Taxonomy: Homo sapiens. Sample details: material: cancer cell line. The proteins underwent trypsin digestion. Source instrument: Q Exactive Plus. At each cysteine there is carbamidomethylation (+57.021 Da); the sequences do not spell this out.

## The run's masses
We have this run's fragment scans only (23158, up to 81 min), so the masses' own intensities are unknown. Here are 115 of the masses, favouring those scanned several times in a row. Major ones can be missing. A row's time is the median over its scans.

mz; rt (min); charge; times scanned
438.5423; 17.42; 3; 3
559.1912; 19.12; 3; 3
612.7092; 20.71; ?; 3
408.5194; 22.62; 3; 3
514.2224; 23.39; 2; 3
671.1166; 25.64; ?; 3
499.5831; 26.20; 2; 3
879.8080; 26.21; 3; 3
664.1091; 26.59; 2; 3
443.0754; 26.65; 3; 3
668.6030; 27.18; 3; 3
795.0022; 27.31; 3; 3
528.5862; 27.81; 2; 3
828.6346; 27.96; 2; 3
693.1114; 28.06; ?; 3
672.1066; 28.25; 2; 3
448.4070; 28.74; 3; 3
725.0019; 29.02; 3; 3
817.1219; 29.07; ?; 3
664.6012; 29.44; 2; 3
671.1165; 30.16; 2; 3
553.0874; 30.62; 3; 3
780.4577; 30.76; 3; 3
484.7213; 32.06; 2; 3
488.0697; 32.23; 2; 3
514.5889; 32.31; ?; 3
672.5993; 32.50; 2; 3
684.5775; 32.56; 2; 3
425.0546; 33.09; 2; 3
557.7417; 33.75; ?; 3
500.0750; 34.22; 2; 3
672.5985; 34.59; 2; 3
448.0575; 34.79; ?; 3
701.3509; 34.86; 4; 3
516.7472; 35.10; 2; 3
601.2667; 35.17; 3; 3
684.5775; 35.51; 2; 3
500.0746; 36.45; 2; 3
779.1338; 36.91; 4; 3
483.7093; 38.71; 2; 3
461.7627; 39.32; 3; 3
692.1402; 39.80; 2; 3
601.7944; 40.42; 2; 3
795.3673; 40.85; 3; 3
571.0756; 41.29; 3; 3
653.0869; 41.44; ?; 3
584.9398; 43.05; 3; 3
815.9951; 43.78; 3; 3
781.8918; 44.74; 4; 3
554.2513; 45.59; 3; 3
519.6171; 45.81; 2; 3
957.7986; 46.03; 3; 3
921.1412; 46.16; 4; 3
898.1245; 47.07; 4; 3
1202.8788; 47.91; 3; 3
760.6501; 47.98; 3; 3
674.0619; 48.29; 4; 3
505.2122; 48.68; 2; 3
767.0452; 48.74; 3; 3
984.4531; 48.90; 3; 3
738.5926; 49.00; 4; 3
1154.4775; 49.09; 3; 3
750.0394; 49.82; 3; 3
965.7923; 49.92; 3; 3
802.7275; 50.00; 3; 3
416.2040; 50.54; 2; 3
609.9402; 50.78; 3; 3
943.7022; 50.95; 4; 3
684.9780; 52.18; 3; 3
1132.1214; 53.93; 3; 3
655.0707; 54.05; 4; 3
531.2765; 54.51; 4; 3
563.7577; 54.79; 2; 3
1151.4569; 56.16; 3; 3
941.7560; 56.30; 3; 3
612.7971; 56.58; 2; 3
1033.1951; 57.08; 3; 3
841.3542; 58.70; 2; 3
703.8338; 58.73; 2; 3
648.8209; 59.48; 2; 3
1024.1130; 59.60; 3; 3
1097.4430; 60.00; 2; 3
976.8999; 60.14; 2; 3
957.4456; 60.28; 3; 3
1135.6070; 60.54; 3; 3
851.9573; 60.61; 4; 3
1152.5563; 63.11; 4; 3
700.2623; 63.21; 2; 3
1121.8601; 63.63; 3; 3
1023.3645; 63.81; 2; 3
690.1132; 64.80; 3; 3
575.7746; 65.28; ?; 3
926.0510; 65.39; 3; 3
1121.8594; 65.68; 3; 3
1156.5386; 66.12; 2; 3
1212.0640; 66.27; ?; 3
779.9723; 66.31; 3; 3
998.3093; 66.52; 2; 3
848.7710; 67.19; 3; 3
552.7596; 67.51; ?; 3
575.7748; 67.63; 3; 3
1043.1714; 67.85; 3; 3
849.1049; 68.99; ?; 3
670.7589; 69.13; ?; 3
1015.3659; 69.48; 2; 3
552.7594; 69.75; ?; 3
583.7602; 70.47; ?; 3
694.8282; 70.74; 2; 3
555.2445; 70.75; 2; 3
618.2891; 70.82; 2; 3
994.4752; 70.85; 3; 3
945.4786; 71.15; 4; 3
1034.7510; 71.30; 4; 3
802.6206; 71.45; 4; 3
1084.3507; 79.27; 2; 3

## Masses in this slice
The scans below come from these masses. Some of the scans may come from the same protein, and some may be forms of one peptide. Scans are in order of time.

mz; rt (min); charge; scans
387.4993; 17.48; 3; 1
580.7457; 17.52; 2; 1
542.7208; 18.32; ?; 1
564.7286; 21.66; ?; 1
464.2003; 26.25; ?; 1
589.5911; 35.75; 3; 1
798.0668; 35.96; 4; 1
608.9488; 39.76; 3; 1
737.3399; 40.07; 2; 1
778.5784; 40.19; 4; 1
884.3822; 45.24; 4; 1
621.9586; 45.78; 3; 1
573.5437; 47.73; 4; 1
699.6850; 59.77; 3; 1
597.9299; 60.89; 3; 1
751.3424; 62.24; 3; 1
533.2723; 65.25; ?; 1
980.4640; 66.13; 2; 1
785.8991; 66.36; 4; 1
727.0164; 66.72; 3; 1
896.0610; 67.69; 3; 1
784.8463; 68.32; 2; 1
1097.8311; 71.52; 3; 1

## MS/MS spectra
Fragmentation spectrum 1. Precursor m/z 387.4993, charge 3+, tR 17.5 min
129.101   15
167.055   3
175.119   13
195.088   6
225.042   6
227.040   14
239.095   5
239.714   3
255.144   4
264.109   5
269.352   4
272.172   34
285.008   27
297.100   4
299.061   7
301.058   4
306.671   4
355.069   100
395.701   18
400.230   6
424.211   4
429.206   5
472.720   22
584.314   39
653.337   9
Assignments:
- y1, 175.12
- y2, 272.17
- y3, 400.23
- y5, 584.31
- y2-NH3, 255.14
- y6-H3PO4, 653.34
- y7-H3PO4++, 395.70
- y8-H3PO4++, 424.21
Candidates:
1. TNGHS[Phospho]PSQPR 99%
From: PALM2-AKAP2 fusion protein (PALM2AKAP2, Q9Y2D5)

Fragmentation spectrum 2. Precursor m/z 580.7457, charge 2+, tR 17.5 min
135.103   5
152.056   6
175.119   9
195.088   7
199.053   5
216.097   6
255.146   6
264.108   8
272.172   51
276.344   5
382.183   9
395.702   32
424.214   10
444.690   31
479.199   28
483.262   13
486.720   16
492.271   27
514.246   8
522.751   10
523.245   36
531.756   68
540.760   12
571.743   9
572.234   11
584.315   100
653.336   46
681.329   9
The same neutral mass as scan 1, at another charge and at about the same time. Recurring here: that scan's y1, y2 and y5.
Assignments:
- y1, 175.12
- y2, 272.17
- y5, 584.32
- y7++, 444.69
- b2, 216.10
- y2-NH3, 255.15
- y6-H3PO4, 653.34
- y7-H3PO4++, 395.70
- y8-H3PO4++, 424.21
- b5-H3PO4, 479.20
- precursor-H3PO4++, 531.76
- precursor-H2O++, 571.74
- precursor-NH3++, 572.23
- internal-GH, 195.09
Candidates:
1. TNGHS[Phospho]PSQPR 99%
From: PALM2-AKAP2 fusion protein (PALM2AKAP2, Q9Y2D5)

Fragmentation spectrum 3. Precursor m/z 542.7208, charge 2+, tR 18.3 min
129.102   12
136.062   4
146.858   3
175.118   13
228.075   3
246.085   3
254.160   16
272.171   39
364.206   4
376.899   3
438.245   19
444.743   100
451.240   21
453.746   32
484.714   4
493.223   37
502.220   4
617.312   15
Assignments:
- y1, 175.12
- y2, 272.17
- b2, 254.16
- y4-H3PO4, 438.25
- b3-H2O, 364.21
- b4-H3PO4, 451.24
Candidates:
1. RPQS[Phospho]PS[Phospho]PR 99%
From: Protein SCAF11 (SCAF11, Q99590)

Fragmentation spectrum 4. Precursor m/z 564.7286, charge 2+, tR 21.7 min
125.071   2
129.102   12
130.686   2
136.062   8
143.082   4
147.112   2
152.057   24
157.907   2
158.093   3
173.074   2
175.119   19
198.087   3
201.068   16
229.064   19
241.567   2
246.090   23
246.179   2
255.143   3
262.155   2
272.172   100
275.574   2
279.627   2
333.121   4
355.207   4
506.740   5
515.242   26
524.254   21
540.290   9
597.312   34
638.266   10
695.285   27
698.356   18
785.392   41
Assignments:
- y1, 175.12
- y2, 272.17
- y5, 638.27
- y6, 695.29
- b2, 246.09
- b3, 333.12
- y1-NH3, 158.09
- y2-NH3, 255.14
- y3-H3PO4, 355.21
- y5-H3PO4, 540.29
- y6-H3PO4, 597.31
- y7-H3PO4, 698.36
- y8-H3PO4, 785.39
- b2-NH3, 229.06
Candidates:
1. MNSTGGQT[Phospho]PR 99%
From: Protein IWS1 homolog (IWS1, Q96ST2)

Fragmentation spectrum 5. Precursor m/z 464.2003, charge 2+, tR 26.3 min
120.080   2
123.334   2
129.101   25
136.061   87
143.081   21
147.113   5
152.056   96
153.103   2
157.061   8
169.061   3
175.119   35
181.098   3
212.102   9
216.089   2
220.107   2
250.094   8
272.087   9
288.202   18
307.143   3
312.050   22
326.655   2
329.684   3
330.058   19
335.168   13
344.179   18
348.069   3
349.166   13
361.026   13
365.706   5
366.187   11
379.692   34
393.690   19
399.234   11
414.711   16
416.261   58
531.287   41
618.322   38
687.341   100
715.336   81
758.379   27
Assignments:
- y1, 175.12
- y2, 288.20
- y3, 416.26
- y4, 531.29
- y5, 618.32
- b2, 143.08
- y3-NH3, 399.23
- y6-H3PO4, 687.34
- y7-H3PO4, 758.38
- y7-H3PO4++, 379.69
- b3-H3PO4, 212.10
Candidates:
1. AAS[Phospho]SDQLR 99%
From: Tight junction protein 2 (TJP2, Q9UDY2)

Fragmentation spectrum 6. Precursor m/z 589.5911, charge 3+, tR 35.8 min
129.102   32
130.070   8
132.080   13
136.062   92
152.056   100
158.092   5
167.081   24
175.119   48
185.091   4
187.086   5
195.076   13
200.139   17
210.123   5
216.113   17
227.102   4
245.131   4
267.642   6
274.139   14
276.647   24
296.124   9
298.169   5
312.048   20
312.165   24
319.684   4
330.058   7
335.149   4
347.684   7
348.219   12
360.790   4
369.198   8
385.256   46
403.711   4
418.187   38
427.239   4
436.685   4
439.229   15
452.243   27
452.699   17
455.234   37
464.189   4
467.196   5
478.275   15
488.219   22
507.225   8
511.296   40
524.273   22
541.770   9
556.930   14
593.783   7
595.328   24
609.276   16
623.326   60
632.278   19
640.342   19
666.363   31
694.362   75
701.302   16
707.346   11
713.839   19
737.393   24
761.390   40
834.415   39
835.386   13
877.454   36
Assignments:
- y1, 175.12
- y3, 385.26
- y5, 609.28
- y7++, 418.19
- b5, 455.23
- b6++, 276.65
- b7, 623.33
- b7++, 312.17
- b8, 694.36
- b8++, 347.68
- y1-NH3, 158.09
- y5-H3PO4, 511.30
- y6-H3PO4, 640.34
- y7-H3PO4, 737.39
- y7-H3PO4++, 369.20
- y8-H3PO4++, 452.70
- y9-H3PO4++, 488.22
- b6-H2O++, 267.64
- b10-H3PO4, 834.42
- a5, 427.24
- a7, 595.33
- a8, 666.36
- precursor-H3PO4+++, 556.93
- internal-PS-H2O, 167.08
- internal-PS, 185.09
- internal-PE, 227.10
Candidates:
1. GRGPSPAAAS[Phospho]PEGS[Phospho]PLR 99%
From: GEM-interacting protein (GMIP, Q9P107)

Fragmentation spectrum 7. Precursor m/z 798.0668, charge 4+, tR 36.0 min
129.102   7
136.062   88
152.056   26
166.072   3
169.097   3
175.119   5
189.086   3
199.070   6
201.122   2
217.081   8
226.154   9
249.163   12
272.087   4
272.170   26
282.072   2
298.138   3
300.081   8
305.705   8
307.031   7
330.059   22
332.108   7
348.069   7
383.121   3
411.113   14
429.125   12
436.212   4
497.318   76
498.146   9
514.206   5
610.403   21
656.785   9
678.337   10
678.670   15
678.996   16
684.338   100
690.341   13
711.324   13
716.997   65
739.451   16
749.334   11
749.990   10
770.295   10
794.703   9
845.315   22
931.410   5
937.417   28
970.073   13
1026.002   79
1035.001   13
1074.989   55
Assignments:
- y1, 175.12
- y2, 272.17
- y4, 497.32
- y4++, 249.16
- y5, 610.40
- y5++, 305.71
- y6, 739.45
- b2, 201.12
- y18-H3PO4++, 1074.99
- b3-H2O, 298.14
- b8-H3PO4, 845.32
- internal-SED, 332.11
Candidates:
1. ISDS[Phospho]ESEDPPRHQAS[Phospho]DS[Phospho]ENEELPKPR 50%
2. ISDSES[Phospho]EDPPRHQAS[Phospho]DS[Phospho]ENEELPKPR 25%
3. IS[Phospho]DSESEDPPRHQAS[Phospho]DS[Phospho]ENEELPKPR 10%
Same sequence; the site is what is uncertain.
From: Protein IWS1 homolog (IWS1, Q96ST2)

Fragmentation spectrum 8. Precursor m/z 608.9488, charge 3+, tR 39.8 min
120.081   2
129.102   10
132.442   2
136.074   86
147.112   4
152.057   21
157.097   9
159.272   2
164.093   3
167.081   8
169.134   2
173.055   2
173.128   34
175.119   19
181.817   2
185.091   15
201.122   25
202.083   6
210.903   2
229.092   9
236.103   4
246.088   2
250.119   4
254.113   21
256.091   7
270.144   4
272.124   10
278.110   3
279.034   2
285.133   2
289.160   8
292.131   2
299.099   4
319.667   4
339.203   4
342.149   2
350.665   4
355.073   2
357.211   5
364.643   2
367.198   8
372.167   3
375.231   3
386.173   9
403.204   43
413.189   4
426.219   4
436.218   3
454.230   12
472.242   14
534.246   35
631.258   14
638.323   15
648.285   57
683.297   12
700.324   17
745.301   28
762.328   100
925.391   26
Assignments:
- y1, 175.12
- y2, 289.16
- y3, 403.20
- y4, 534.25
- y5, 648.29
- y6, 762.33
- y7, 925.39
- b2, 201.12
- b5, 472.24
- y3-NH3, 386.17
- y5-NH3, 631.26
- y6-NH3, 745.30
- b4-H2O, 367.20
- b5-H2O, 454.23
- a2, 173.13
- internal-SP-CO, 157.10
- internal-SP-H2O, 167.08
- internal-SP, 185.09
- internal-SN, 202.08
- internal-NN, 229.09
- internal-NM, 246.09
- internal-NY-CO, 250.12
- internal-SPS-H2O, 254.11
- internal-SPS, 272.12
- internal-NY, 278.11
- immonium Y, 136.07
Candidates:
1. ISPSSLSNNYNNMNNR 99%
From: Ubiquitin carboxyl-terminal hydrolase 15 (USP15, Q9Y4E8)

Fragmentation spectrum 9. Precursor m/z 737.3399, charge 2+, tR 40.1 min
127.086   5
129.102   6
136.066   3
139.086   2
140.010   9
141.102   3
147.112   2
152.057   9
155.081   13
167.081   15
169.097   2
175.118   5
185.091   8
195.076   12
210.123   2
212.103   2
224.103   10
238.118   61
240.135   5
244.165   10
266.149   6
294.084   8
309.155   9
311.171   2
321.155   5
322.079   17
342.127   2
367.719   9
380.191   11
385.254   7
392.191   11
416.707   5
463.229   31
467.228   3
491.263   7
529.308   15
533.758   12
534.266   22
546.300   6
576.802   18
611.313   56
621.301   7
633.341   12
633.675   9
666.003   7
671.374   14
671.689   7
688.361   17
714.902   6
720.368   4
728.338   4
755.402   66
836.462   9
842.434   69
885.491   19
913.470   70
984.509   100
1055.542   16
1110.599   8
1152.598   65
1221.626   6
Assignments:
- y1, 175.12
- y3, 385.25
- y5, 529.31
- y7, 755.40
- y8, 842.43
- y9, 913.47
- y10, 984.51
- y11, 1055.54
- y12, 1152.60
- y12++, 576.80
- b2, 155.08
- b3, 322.08
- y13-H3PO4, 1221.63
- y13-H3PO4++, 611.31
- b3-H3PO4, 224.10
- b4-H3PO4, 321.16
- b5-H3PO4, 392.19
- b6-H3PO4, 463.23
- b7-H3PO4, 534.27
- b8-H3PO4, 621.30
- a2, 127.09
- a3, 294.08
- precursor-H2O++, 728.34
- internal-PA-CO, 141.10
- internal-SP-H2O, 167.08
- internal-PA, 169.10
- internal-SP, 185.09
- internal-PAA, 240.14
- internal-PAAA, 311.17
Candidates:
1. GPS[Phospho]PAAASPEGSPLR 99%
From: GEM-interacting protein (GMIP, Q9P107)

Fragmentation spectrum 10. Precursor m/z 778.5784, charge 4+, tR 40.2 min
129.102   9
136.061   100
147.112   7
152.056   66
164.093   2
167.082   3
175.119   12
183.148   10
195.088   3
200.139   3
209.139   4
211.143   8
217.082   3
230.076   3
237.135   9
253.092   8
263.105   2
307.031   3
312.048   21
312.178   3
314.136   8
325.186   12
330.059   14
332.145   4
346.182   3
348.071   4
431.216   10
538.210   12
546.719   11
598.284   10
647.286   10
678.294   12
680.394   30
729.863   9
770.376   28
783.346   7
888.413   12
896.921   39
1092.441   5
Assignments:
- y1, 175.12
- y2, 312.18
- y6, 770.38
- b2, 195.09
- b3, 332.15
- b4, 431.22
- b6, 647.29
- b10, 1092.44
- b10++, 546.72
- y12-H3PO4++, 678.29
- y16-H3PO4++, 896.92
- b3-H2O, 314.14
- b10-NH3++, 538.21
- internal-PLN, 325.19
Candidates:
1. GHHVTDSENDEPLNLNAS[Phospho]DSESEELHR 50%
2. GHHVTDSENDEPLNLNASDS[Phospho]ESEELHR 35%
Same sequence; the site is what is uncertain.
From: Protein IWS1 homolog (IWS1, Q96ST2)

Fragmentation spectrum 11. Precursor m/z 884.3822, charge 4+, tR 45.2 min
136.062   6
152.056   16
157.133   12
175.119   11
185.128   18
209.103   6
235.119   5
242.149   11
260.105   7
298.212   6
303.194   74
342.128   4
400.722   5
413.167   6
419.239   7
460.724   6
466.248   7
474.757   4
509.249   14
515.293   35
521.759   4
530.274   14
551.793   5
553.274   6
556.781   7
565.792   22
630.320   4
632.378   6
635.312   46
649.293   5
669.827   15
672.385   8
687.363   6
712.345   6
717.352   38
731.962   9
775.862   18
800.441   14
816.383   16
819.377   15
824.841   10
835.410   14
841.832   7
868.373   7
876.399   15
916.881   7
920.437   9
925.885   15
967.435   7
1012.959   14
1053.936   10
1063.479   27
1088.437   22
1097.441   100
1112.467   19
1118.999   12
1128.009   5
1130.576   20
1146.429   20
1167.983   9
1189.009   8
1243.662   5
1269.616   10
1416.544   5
Assignments:
- y1, 175.12
- y4, 515.29
- y5, 630.32
- y7, 816.38
- y20++, 1146.43
- b4, 419.24
- b7, 672.39
- b8, 800.44
- b8++, 400.72
- b9++, 466.25
- b10++, 530.27
- b11, 1130.58
- b11++, 565.79
- b12, 1243.66
- y13-H3PO4, 1416.54
- y15-H3PO4++, 841.83
- y20-H3PO4++, 1097.44
- b10-NH3++, 521.76
- b11-H2O++, 556.78
- internal-PED, 342.13
- internal-PEDA, 413.17
- internal-PEDAVH, 649.29
Candidates:
1. LPHAPGVQMQAIPEDAVHEDS[Phospho]GDEDGEDPDKR 90%
From: Histone deacetylase 2 (HDAC2, Q92769)

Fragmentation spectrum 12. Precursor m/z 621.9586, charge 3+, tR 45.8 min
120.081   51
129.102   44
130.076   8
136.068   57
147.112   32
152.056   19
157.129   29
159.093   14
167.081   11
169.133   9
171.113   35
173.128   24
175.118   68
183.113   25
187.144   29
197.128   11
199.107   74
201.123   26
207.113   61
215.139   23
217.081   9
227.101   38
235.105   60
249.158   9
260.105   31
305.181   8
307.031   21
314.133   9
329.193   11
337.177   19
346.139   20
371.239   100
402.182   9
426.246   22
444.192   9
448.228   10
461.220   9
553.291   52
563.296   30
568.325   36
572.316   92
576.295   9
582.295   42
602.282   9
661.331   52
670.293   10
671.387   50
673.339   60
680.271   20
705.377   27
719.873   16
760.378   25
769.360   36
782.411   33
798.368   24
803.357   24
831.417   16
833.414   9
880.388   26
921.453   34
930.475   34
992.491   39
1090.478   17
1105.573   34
Assignments:
- y1, 175.12
- y3, 371.24
- y6, 803.36
- y6++, 402.18
- y9, 1090.48
- y10++, 602.28
- b2, 199.11
- b6, 661.33
- y5-H3PO4, 568.33
- y6-H3PO4, 705.38
- y8-H3PO4, 921.45
- y9-H3PO4, 992.49
- y10-H3PO4, 1105.57
- y10-H3PO4++, 553.29
- y13-H3PO4++, 719.87
- a2, 171.11
- internal-PES, 314.13
- immonium F, 120.08
Candidates:
1. TPESFVLASEHNT[Phospho]PVR 99%
From: Tyrosine-protein phosphatase non-receptor type 12 (PTPN12, Q05209)

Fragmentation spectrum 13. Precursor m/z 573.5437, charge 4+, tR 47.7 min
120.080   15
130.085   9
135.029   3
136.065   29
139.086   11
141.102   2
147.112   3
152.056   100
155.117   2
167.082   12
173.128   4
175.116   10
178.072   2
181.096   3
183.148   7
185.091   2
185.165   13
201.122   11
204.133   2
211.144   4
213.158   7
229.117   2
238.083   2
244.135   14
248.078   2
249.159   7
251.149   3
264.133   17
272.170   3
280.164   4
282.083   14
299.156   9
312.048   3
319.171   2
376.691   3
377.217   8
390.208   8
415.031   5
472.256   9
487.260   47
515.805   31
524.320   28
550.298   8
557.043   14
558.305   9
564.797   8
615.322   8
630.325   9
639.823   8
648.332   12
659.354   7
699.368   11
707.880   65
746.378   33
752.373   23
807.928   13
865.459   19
Assignments:
- y1, 175.12
- y3, 319.17
- y4, 390.21
- y5, 487.26
- y5++, 244.14
- y6, 615.32
- y7, 752.37
- y7++, 376.69
- y8, 865.46
- y10++, 558.31
- y12++, 659.35
- y13++, 707.88
- y13+++, 472.26
- y15++, 807.93
- y6-H2O++, 299.16
- y13-NH3++, 699.37
- b2-H3PO4, 185.09
- internal-PTTHL, 550.30
Candidates:
1. TT[Phospho]SPPLSIPTTHLIHQPAGSR 35%
2. TTS[Phospho]PPLSIPTTHLIHQPAGSR 35%
3. T[Phospho]TSPPLSIPTTHLIHQPAGSR 20%
Same sequence; the site is what is uncertain.
From: Rho GTPase-activating protein 21 (ARHGAP21, Q5T5U3)

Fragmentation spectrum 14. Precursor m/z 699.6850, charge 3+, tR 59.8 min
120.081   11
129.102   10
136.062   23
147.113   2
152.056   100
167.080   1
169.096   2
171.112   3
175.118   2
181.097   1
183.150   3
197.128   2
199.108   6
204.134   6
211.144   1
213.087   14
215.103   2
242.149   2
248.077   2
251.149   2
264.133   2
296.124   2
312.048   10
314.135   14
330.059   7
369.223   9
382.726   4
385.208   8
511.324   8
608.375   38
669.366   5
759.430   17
Assignments:
- y1, 147.11
- y2, 204.13
- y5, 511.32
- y6, 608.38
- b2, 199.11
- b3, 314.14
- y1-H2O, 129.10
- b2-H2O, 181.10
- b3-H2O, 296.12
- a2, 171.11
- immonium F, 120.08
Candidates:
1. TPDVFSSS[Phospho]PLHLQPPPLGK 60%
2. TPDVFSS[Phospho]SPLHLQPPPLGK 15%
3. TPDVFS[Phospho]SSPLHLQPPPLGK 10%
Same sequence; the site is what is uncertain.
From: Son of sevenless homolog 1 (SOS1, Q07889)

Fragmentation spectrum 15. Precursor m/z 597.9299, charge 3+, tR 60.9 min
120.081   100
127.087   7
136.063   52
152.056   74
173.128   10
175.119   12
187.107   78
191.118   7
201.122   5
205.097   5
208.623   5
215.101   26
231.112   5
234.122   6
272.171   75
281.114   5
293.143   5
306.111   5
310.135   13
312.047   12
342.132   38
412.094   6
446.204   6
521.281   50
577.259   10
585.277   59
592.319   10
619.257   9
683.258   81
Assignments:
- y1, 175.12
- y2, 272.17
- y5, 683.26
- y5++, 342.13
- b2, 215.10
- b5, 577.26
- y5-H3PO4, 585.28
- y5-CH4SO, 619.26
- y5-H3PO4++, 293.14
- y5-CH4SO++, 310.14
- a2, 187.11
- internal-VT-CO, 173.13
- internal-VT, 201.12
- internal-GF, 205.10
- internal-PM[Oxidation]S[Phospho], 412.09
- immonium F, 120.08
Candidates:
1. DVTNFTVGGFAPM[Oxidation]S[Phospho]PR 90%
From: Transcription elongation factor SPT5 (SUPT5H, O00267)

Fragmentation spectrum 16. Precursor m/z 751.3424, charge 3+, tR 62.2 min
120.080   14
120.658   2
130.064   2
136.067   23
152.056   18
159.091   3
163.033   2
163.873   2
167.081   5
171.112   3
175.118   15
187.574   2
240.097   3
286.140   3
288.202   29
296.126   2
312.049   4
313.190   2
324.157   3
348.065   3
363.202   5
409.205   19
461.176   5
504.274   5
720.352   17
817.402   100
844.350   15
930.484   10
Assignments:
- y1, 175.12
- y2, 288.20
- y4, 504.27
- y6, 720.35
- y7, 817.40
- y7++, 409.21
- y8, 930.48
- b4-H2O, 461.18
- internal-GL, 171.11
- internal-TPS, 286.14
Candidates:
1. LS[Phospho]PTPSMQDGLDLPSETDLR 75%
2. LSPT[Phospho]PSMQDGLDLPSETDLR 10%
Same sequence; the site is what is uncertain.
From: Cyclin-L1 (CCNL1, Q9UK58)

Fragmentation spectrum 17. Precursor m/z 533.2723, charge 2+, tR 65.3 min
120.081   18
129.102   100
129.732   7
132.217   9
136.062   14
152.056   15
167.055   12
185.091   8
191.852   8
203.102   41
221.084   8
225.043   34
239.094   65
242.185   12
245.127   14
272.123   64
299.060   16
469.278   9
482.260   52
Assignments:
- y2, 203.10
- b2, 242.19
- y2-H2O, 185.09
- y3-H3PO4, 272.12
- y5-H3PO4, 482.26
- b4-NH3, 469.28
- internal-PF, 245.13
- immonium F, 120.08
Candidates:
1. KLPFPLS[Phospho]PS 99%
From: Centriolar and ciliogenesis-associated protein HYLS1 (HYLS1, Q96M11)

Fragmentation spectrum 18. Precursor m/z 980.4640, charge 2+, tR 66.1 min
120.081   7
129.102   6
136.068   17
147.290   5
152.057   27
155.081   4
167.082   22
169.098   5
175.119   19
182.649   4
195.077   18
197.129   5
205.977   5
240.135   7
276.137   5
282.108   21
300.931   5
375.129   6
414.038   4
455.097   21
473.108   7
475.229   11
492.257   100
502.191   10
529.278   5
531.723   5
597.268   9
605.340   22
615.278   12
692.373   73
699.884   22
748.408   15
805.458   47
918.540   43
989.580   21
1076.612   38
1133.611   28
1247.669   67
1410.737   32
Assignments:
- y1, 175.12
- y4, 492.26
- y5, 605.34
- y6, 692.37
- y7, 805.46
- y8, 918.54
- y9, 989.58
- y10, 1076.61
- y12, 1247.67
- y13, 1410.74
- y4-NH3, 475.23
- b3-H3PO4, 240.14
- b6-H3PO4, 615.28
- internal-PG, 155.08
Candidates:
1. LGS[Phospho]PDYGNSALLSLPGYR 99%
From: Nuclear mitotic apparatus protein 1 (NUMA1, Q14980)

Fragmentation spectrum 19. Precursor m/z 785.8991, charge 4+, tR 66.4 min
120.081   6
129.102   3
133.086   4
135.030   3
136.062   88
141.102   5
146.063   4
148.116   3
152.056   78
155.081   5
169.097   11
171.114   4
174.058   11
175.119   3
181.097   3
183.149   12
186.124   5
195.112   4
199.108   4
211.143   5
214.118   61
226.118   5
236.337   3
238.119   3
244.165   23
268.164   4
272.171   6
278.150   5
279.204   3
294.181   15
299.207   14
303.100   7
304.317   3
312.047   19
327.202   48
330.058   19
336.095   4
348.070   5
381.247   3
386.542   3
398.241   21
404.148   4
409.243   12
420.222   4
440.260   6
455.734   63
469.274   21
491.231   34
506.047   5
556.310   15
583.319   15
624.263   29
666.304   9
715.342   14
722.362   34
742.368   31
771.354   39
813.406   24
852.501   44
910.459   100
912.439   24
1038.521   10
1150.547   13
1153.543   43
Assignments: -
Candidates: no reliable match

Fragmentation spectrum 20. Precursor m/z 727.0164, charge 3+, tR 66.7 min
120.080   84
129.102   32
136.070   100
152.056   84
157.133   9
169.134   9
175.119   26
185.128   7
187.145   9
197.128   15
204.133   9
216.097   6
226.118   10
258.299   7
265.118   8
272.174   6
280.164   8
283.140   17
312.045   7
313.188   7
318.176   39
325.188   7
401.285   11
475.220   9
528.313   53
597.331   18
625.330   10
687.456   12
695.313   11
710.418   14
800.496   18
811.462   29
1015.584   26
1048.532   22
Assignments: -
Candidates: no peptide assigned

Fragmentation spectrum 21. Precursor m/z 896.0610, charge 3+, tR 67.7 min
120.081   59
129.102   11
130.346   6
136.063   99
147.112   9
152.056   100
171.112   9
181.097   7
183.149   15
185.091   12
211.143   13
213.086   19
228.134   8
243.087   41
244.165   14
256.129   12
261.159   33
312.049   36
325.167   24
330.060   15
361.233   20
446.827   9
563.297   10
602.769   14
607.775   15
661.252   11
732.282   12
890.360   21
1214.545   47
Assignments: -
Candidates: unknown

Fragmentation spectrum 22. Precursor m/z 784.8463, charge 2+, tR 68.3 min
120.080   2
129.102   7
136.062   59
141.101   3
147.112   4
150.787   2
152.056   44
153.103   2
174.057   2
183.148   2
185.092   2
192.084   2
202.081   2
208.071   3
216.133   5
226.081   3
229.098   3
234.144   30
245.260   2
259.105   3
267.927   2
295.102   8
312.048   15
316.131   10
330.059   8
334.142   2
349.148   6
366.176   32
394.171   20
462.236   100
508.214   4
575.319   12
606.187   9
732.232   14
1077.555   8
Assignments:
- y1, 147.11
- y2, 234.14
- y4, 462.24
- y5, 575.32
- b2, 226.08
- b5, 606.19
- y1-H2O, 129.10
- y2-H2O, 216.13
- b2-H2O, 208.07
- b3-H3PO4, 295.10
- b4-H3PO4, 394.17
- b5-H3PO4, 508.21
- b7-H2O, 732.23
- internal-NS, 202.08
- internal-PM, 229.10
- internal-NSG, 259.11
- internal-PMS, 316.13
Candidates:
1. [Gln->pyro-Glu]-QNS[Phospho]VNSGMLLPMSK 99%
From: PH domain leucine-rich repeat-containing protein phosphatase 2 (PHLPP2, Q6ZVD8)

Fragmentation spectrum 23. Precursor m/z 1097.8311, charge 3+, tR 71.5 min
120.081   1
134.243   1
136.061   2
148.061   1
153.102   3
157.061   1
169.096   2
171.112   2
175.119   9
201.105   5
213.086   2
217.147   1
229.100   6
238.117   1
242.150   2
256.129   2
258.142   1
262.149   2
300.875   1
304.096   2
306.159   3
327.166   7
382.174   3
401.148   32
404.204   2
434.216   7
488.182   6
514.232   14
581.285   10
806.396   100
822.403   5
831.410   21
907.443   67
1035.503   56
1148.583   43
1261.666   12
Assignments:
- y1, 175.12
- y2, 306.16
- y3, 434.22
- y4, 581.29
- y6, 806.40
- y7, 907.44
- y8, 1035.50
- y9, 1148.58
- y10, 1261.67
- y14++, 831.41
- b2, 171.11
- b3, 258.14
- y14-H2O++, 822.40
- b2-H2O, 153.10
- b4-H2O, 327.17
- internal-PA, 169.10
- internal-PM-CO, 201.11
- internal-PM, 229.10
- internal-SPA-H2O, 238.12
- internal-LQ, 242.15
- internal-SPA, 256.13
- internal-MGD, 304.10
- internal-PMGD, 401.15
- internal-PMGDI, 514.23
- immonium F, 120.08
Candidates:
1. VASSSSGNNFLSGSPAS[Phospho]PMGDILQTPQFQMR 30%
2. VASSSSGNNFLSGS[Phospho]PASPMGDILQTPQFQMR 30%
3. VASS[Phospho]SSGNNFLSGSPASPMGDILQTPQFQMR 10%
4. VASSSS[Phospho]GNNFLSGSPASPMGDILQTPQFQMR 5%
Same sequence; the site is what is uncertain.
From: Nuclear mitotic apparatus protein 1 (NUMA1, Q14980), if the peptide is right

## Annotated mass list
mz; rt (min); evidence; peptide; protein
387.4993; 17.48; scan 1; TNGHS[Phospho]PSQPR; PALM2AKAP2
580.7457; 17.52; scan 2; TNGHS[Phospho]PSQPR; PALM2AKAP2
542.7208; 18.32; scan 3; RPQS[Phospho]PS[Phospho]PR; SCAF11
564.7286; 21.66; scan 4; MNSTGGQT[Phospho]PR; IWS1
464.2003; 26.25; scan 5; AAS[Phospho]SDQLR; TJP2
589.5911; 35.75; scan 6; GRGPSPAAAS[Phospho]PEGS[Phospho]PLR; GMIP
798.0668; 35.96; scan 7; ISDS[Phospho]ESEDPPRHQAS[Phospho]DS[Phospho]ENEELPKPR (site uncertain); IWS1
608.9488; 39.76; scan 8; ISPSSLSNNYNNMNNR; USP15
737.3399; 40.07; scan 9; GPS[Phospho]PAAASPEGSPLR; GMIP
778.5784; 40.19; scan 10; GHHVTDSENDEPLNLNAS[Phospho]DSESEELHR (site uncertain); IWS1
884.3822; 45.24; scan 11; LPHAPGVQMQAIPEDAVHEDS[Phospho]GDEDGEDPDKR; HDAC2
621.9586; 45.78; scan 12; TPESFVLASEHNT[Phospho]PVR; PTPN12
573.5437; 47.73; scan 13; TT[Phospho]SPPLSIPTTHLIHQPAGSR (site uncertain); ARHGAP21
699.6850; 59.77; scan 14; TPDVFSSS[Phospho]PLHLQPPPLGK (site uncertain); SOS1
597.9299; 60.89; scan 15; DVTNFTVGGFAPM[Oxidation]S[Phospho]PR; SUPT5H
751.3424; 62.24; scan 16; LS[Phospho]PTPSMQDGLDLPSETDLR (site uncertain); CCNL1
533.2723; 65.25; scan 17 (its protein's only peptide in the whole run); KLPFPLS[Phospho]PS; HYLS1 (rests on one peptide)
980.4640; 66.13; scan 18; LGS[Phospho]PDYGNSALLSLPGYR; NUMA1
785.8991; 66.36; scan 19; unknown; -
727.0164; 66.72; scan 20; unknown; -
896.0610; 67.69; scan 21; unknown; -
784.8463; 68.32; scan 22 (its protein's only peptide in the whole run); [Gln->pyro-Glu]-QNS[Phospho]VNSGMLLPMSK; PHLPP2 (rests on one peptide)
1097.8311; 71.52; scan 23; VASSSSGNNFLSGSPAS[Phospho]PMGDILQTPQFQMR (only a guess); NUMA1, if the peptide is right

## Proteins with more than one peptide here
- Scans 4, 7 and 10: 3 peptides of Protein IWS1 homolog (IWS1, Q96ST2). These scans cover residues 63-89, 247-272 and 718-727 of its 819 residues.
- Scans 6 and 9: 2 peptides of GEM-interacting protein (GMIP, Q9P107). These scans cover residues 910-926 of its 970 residues.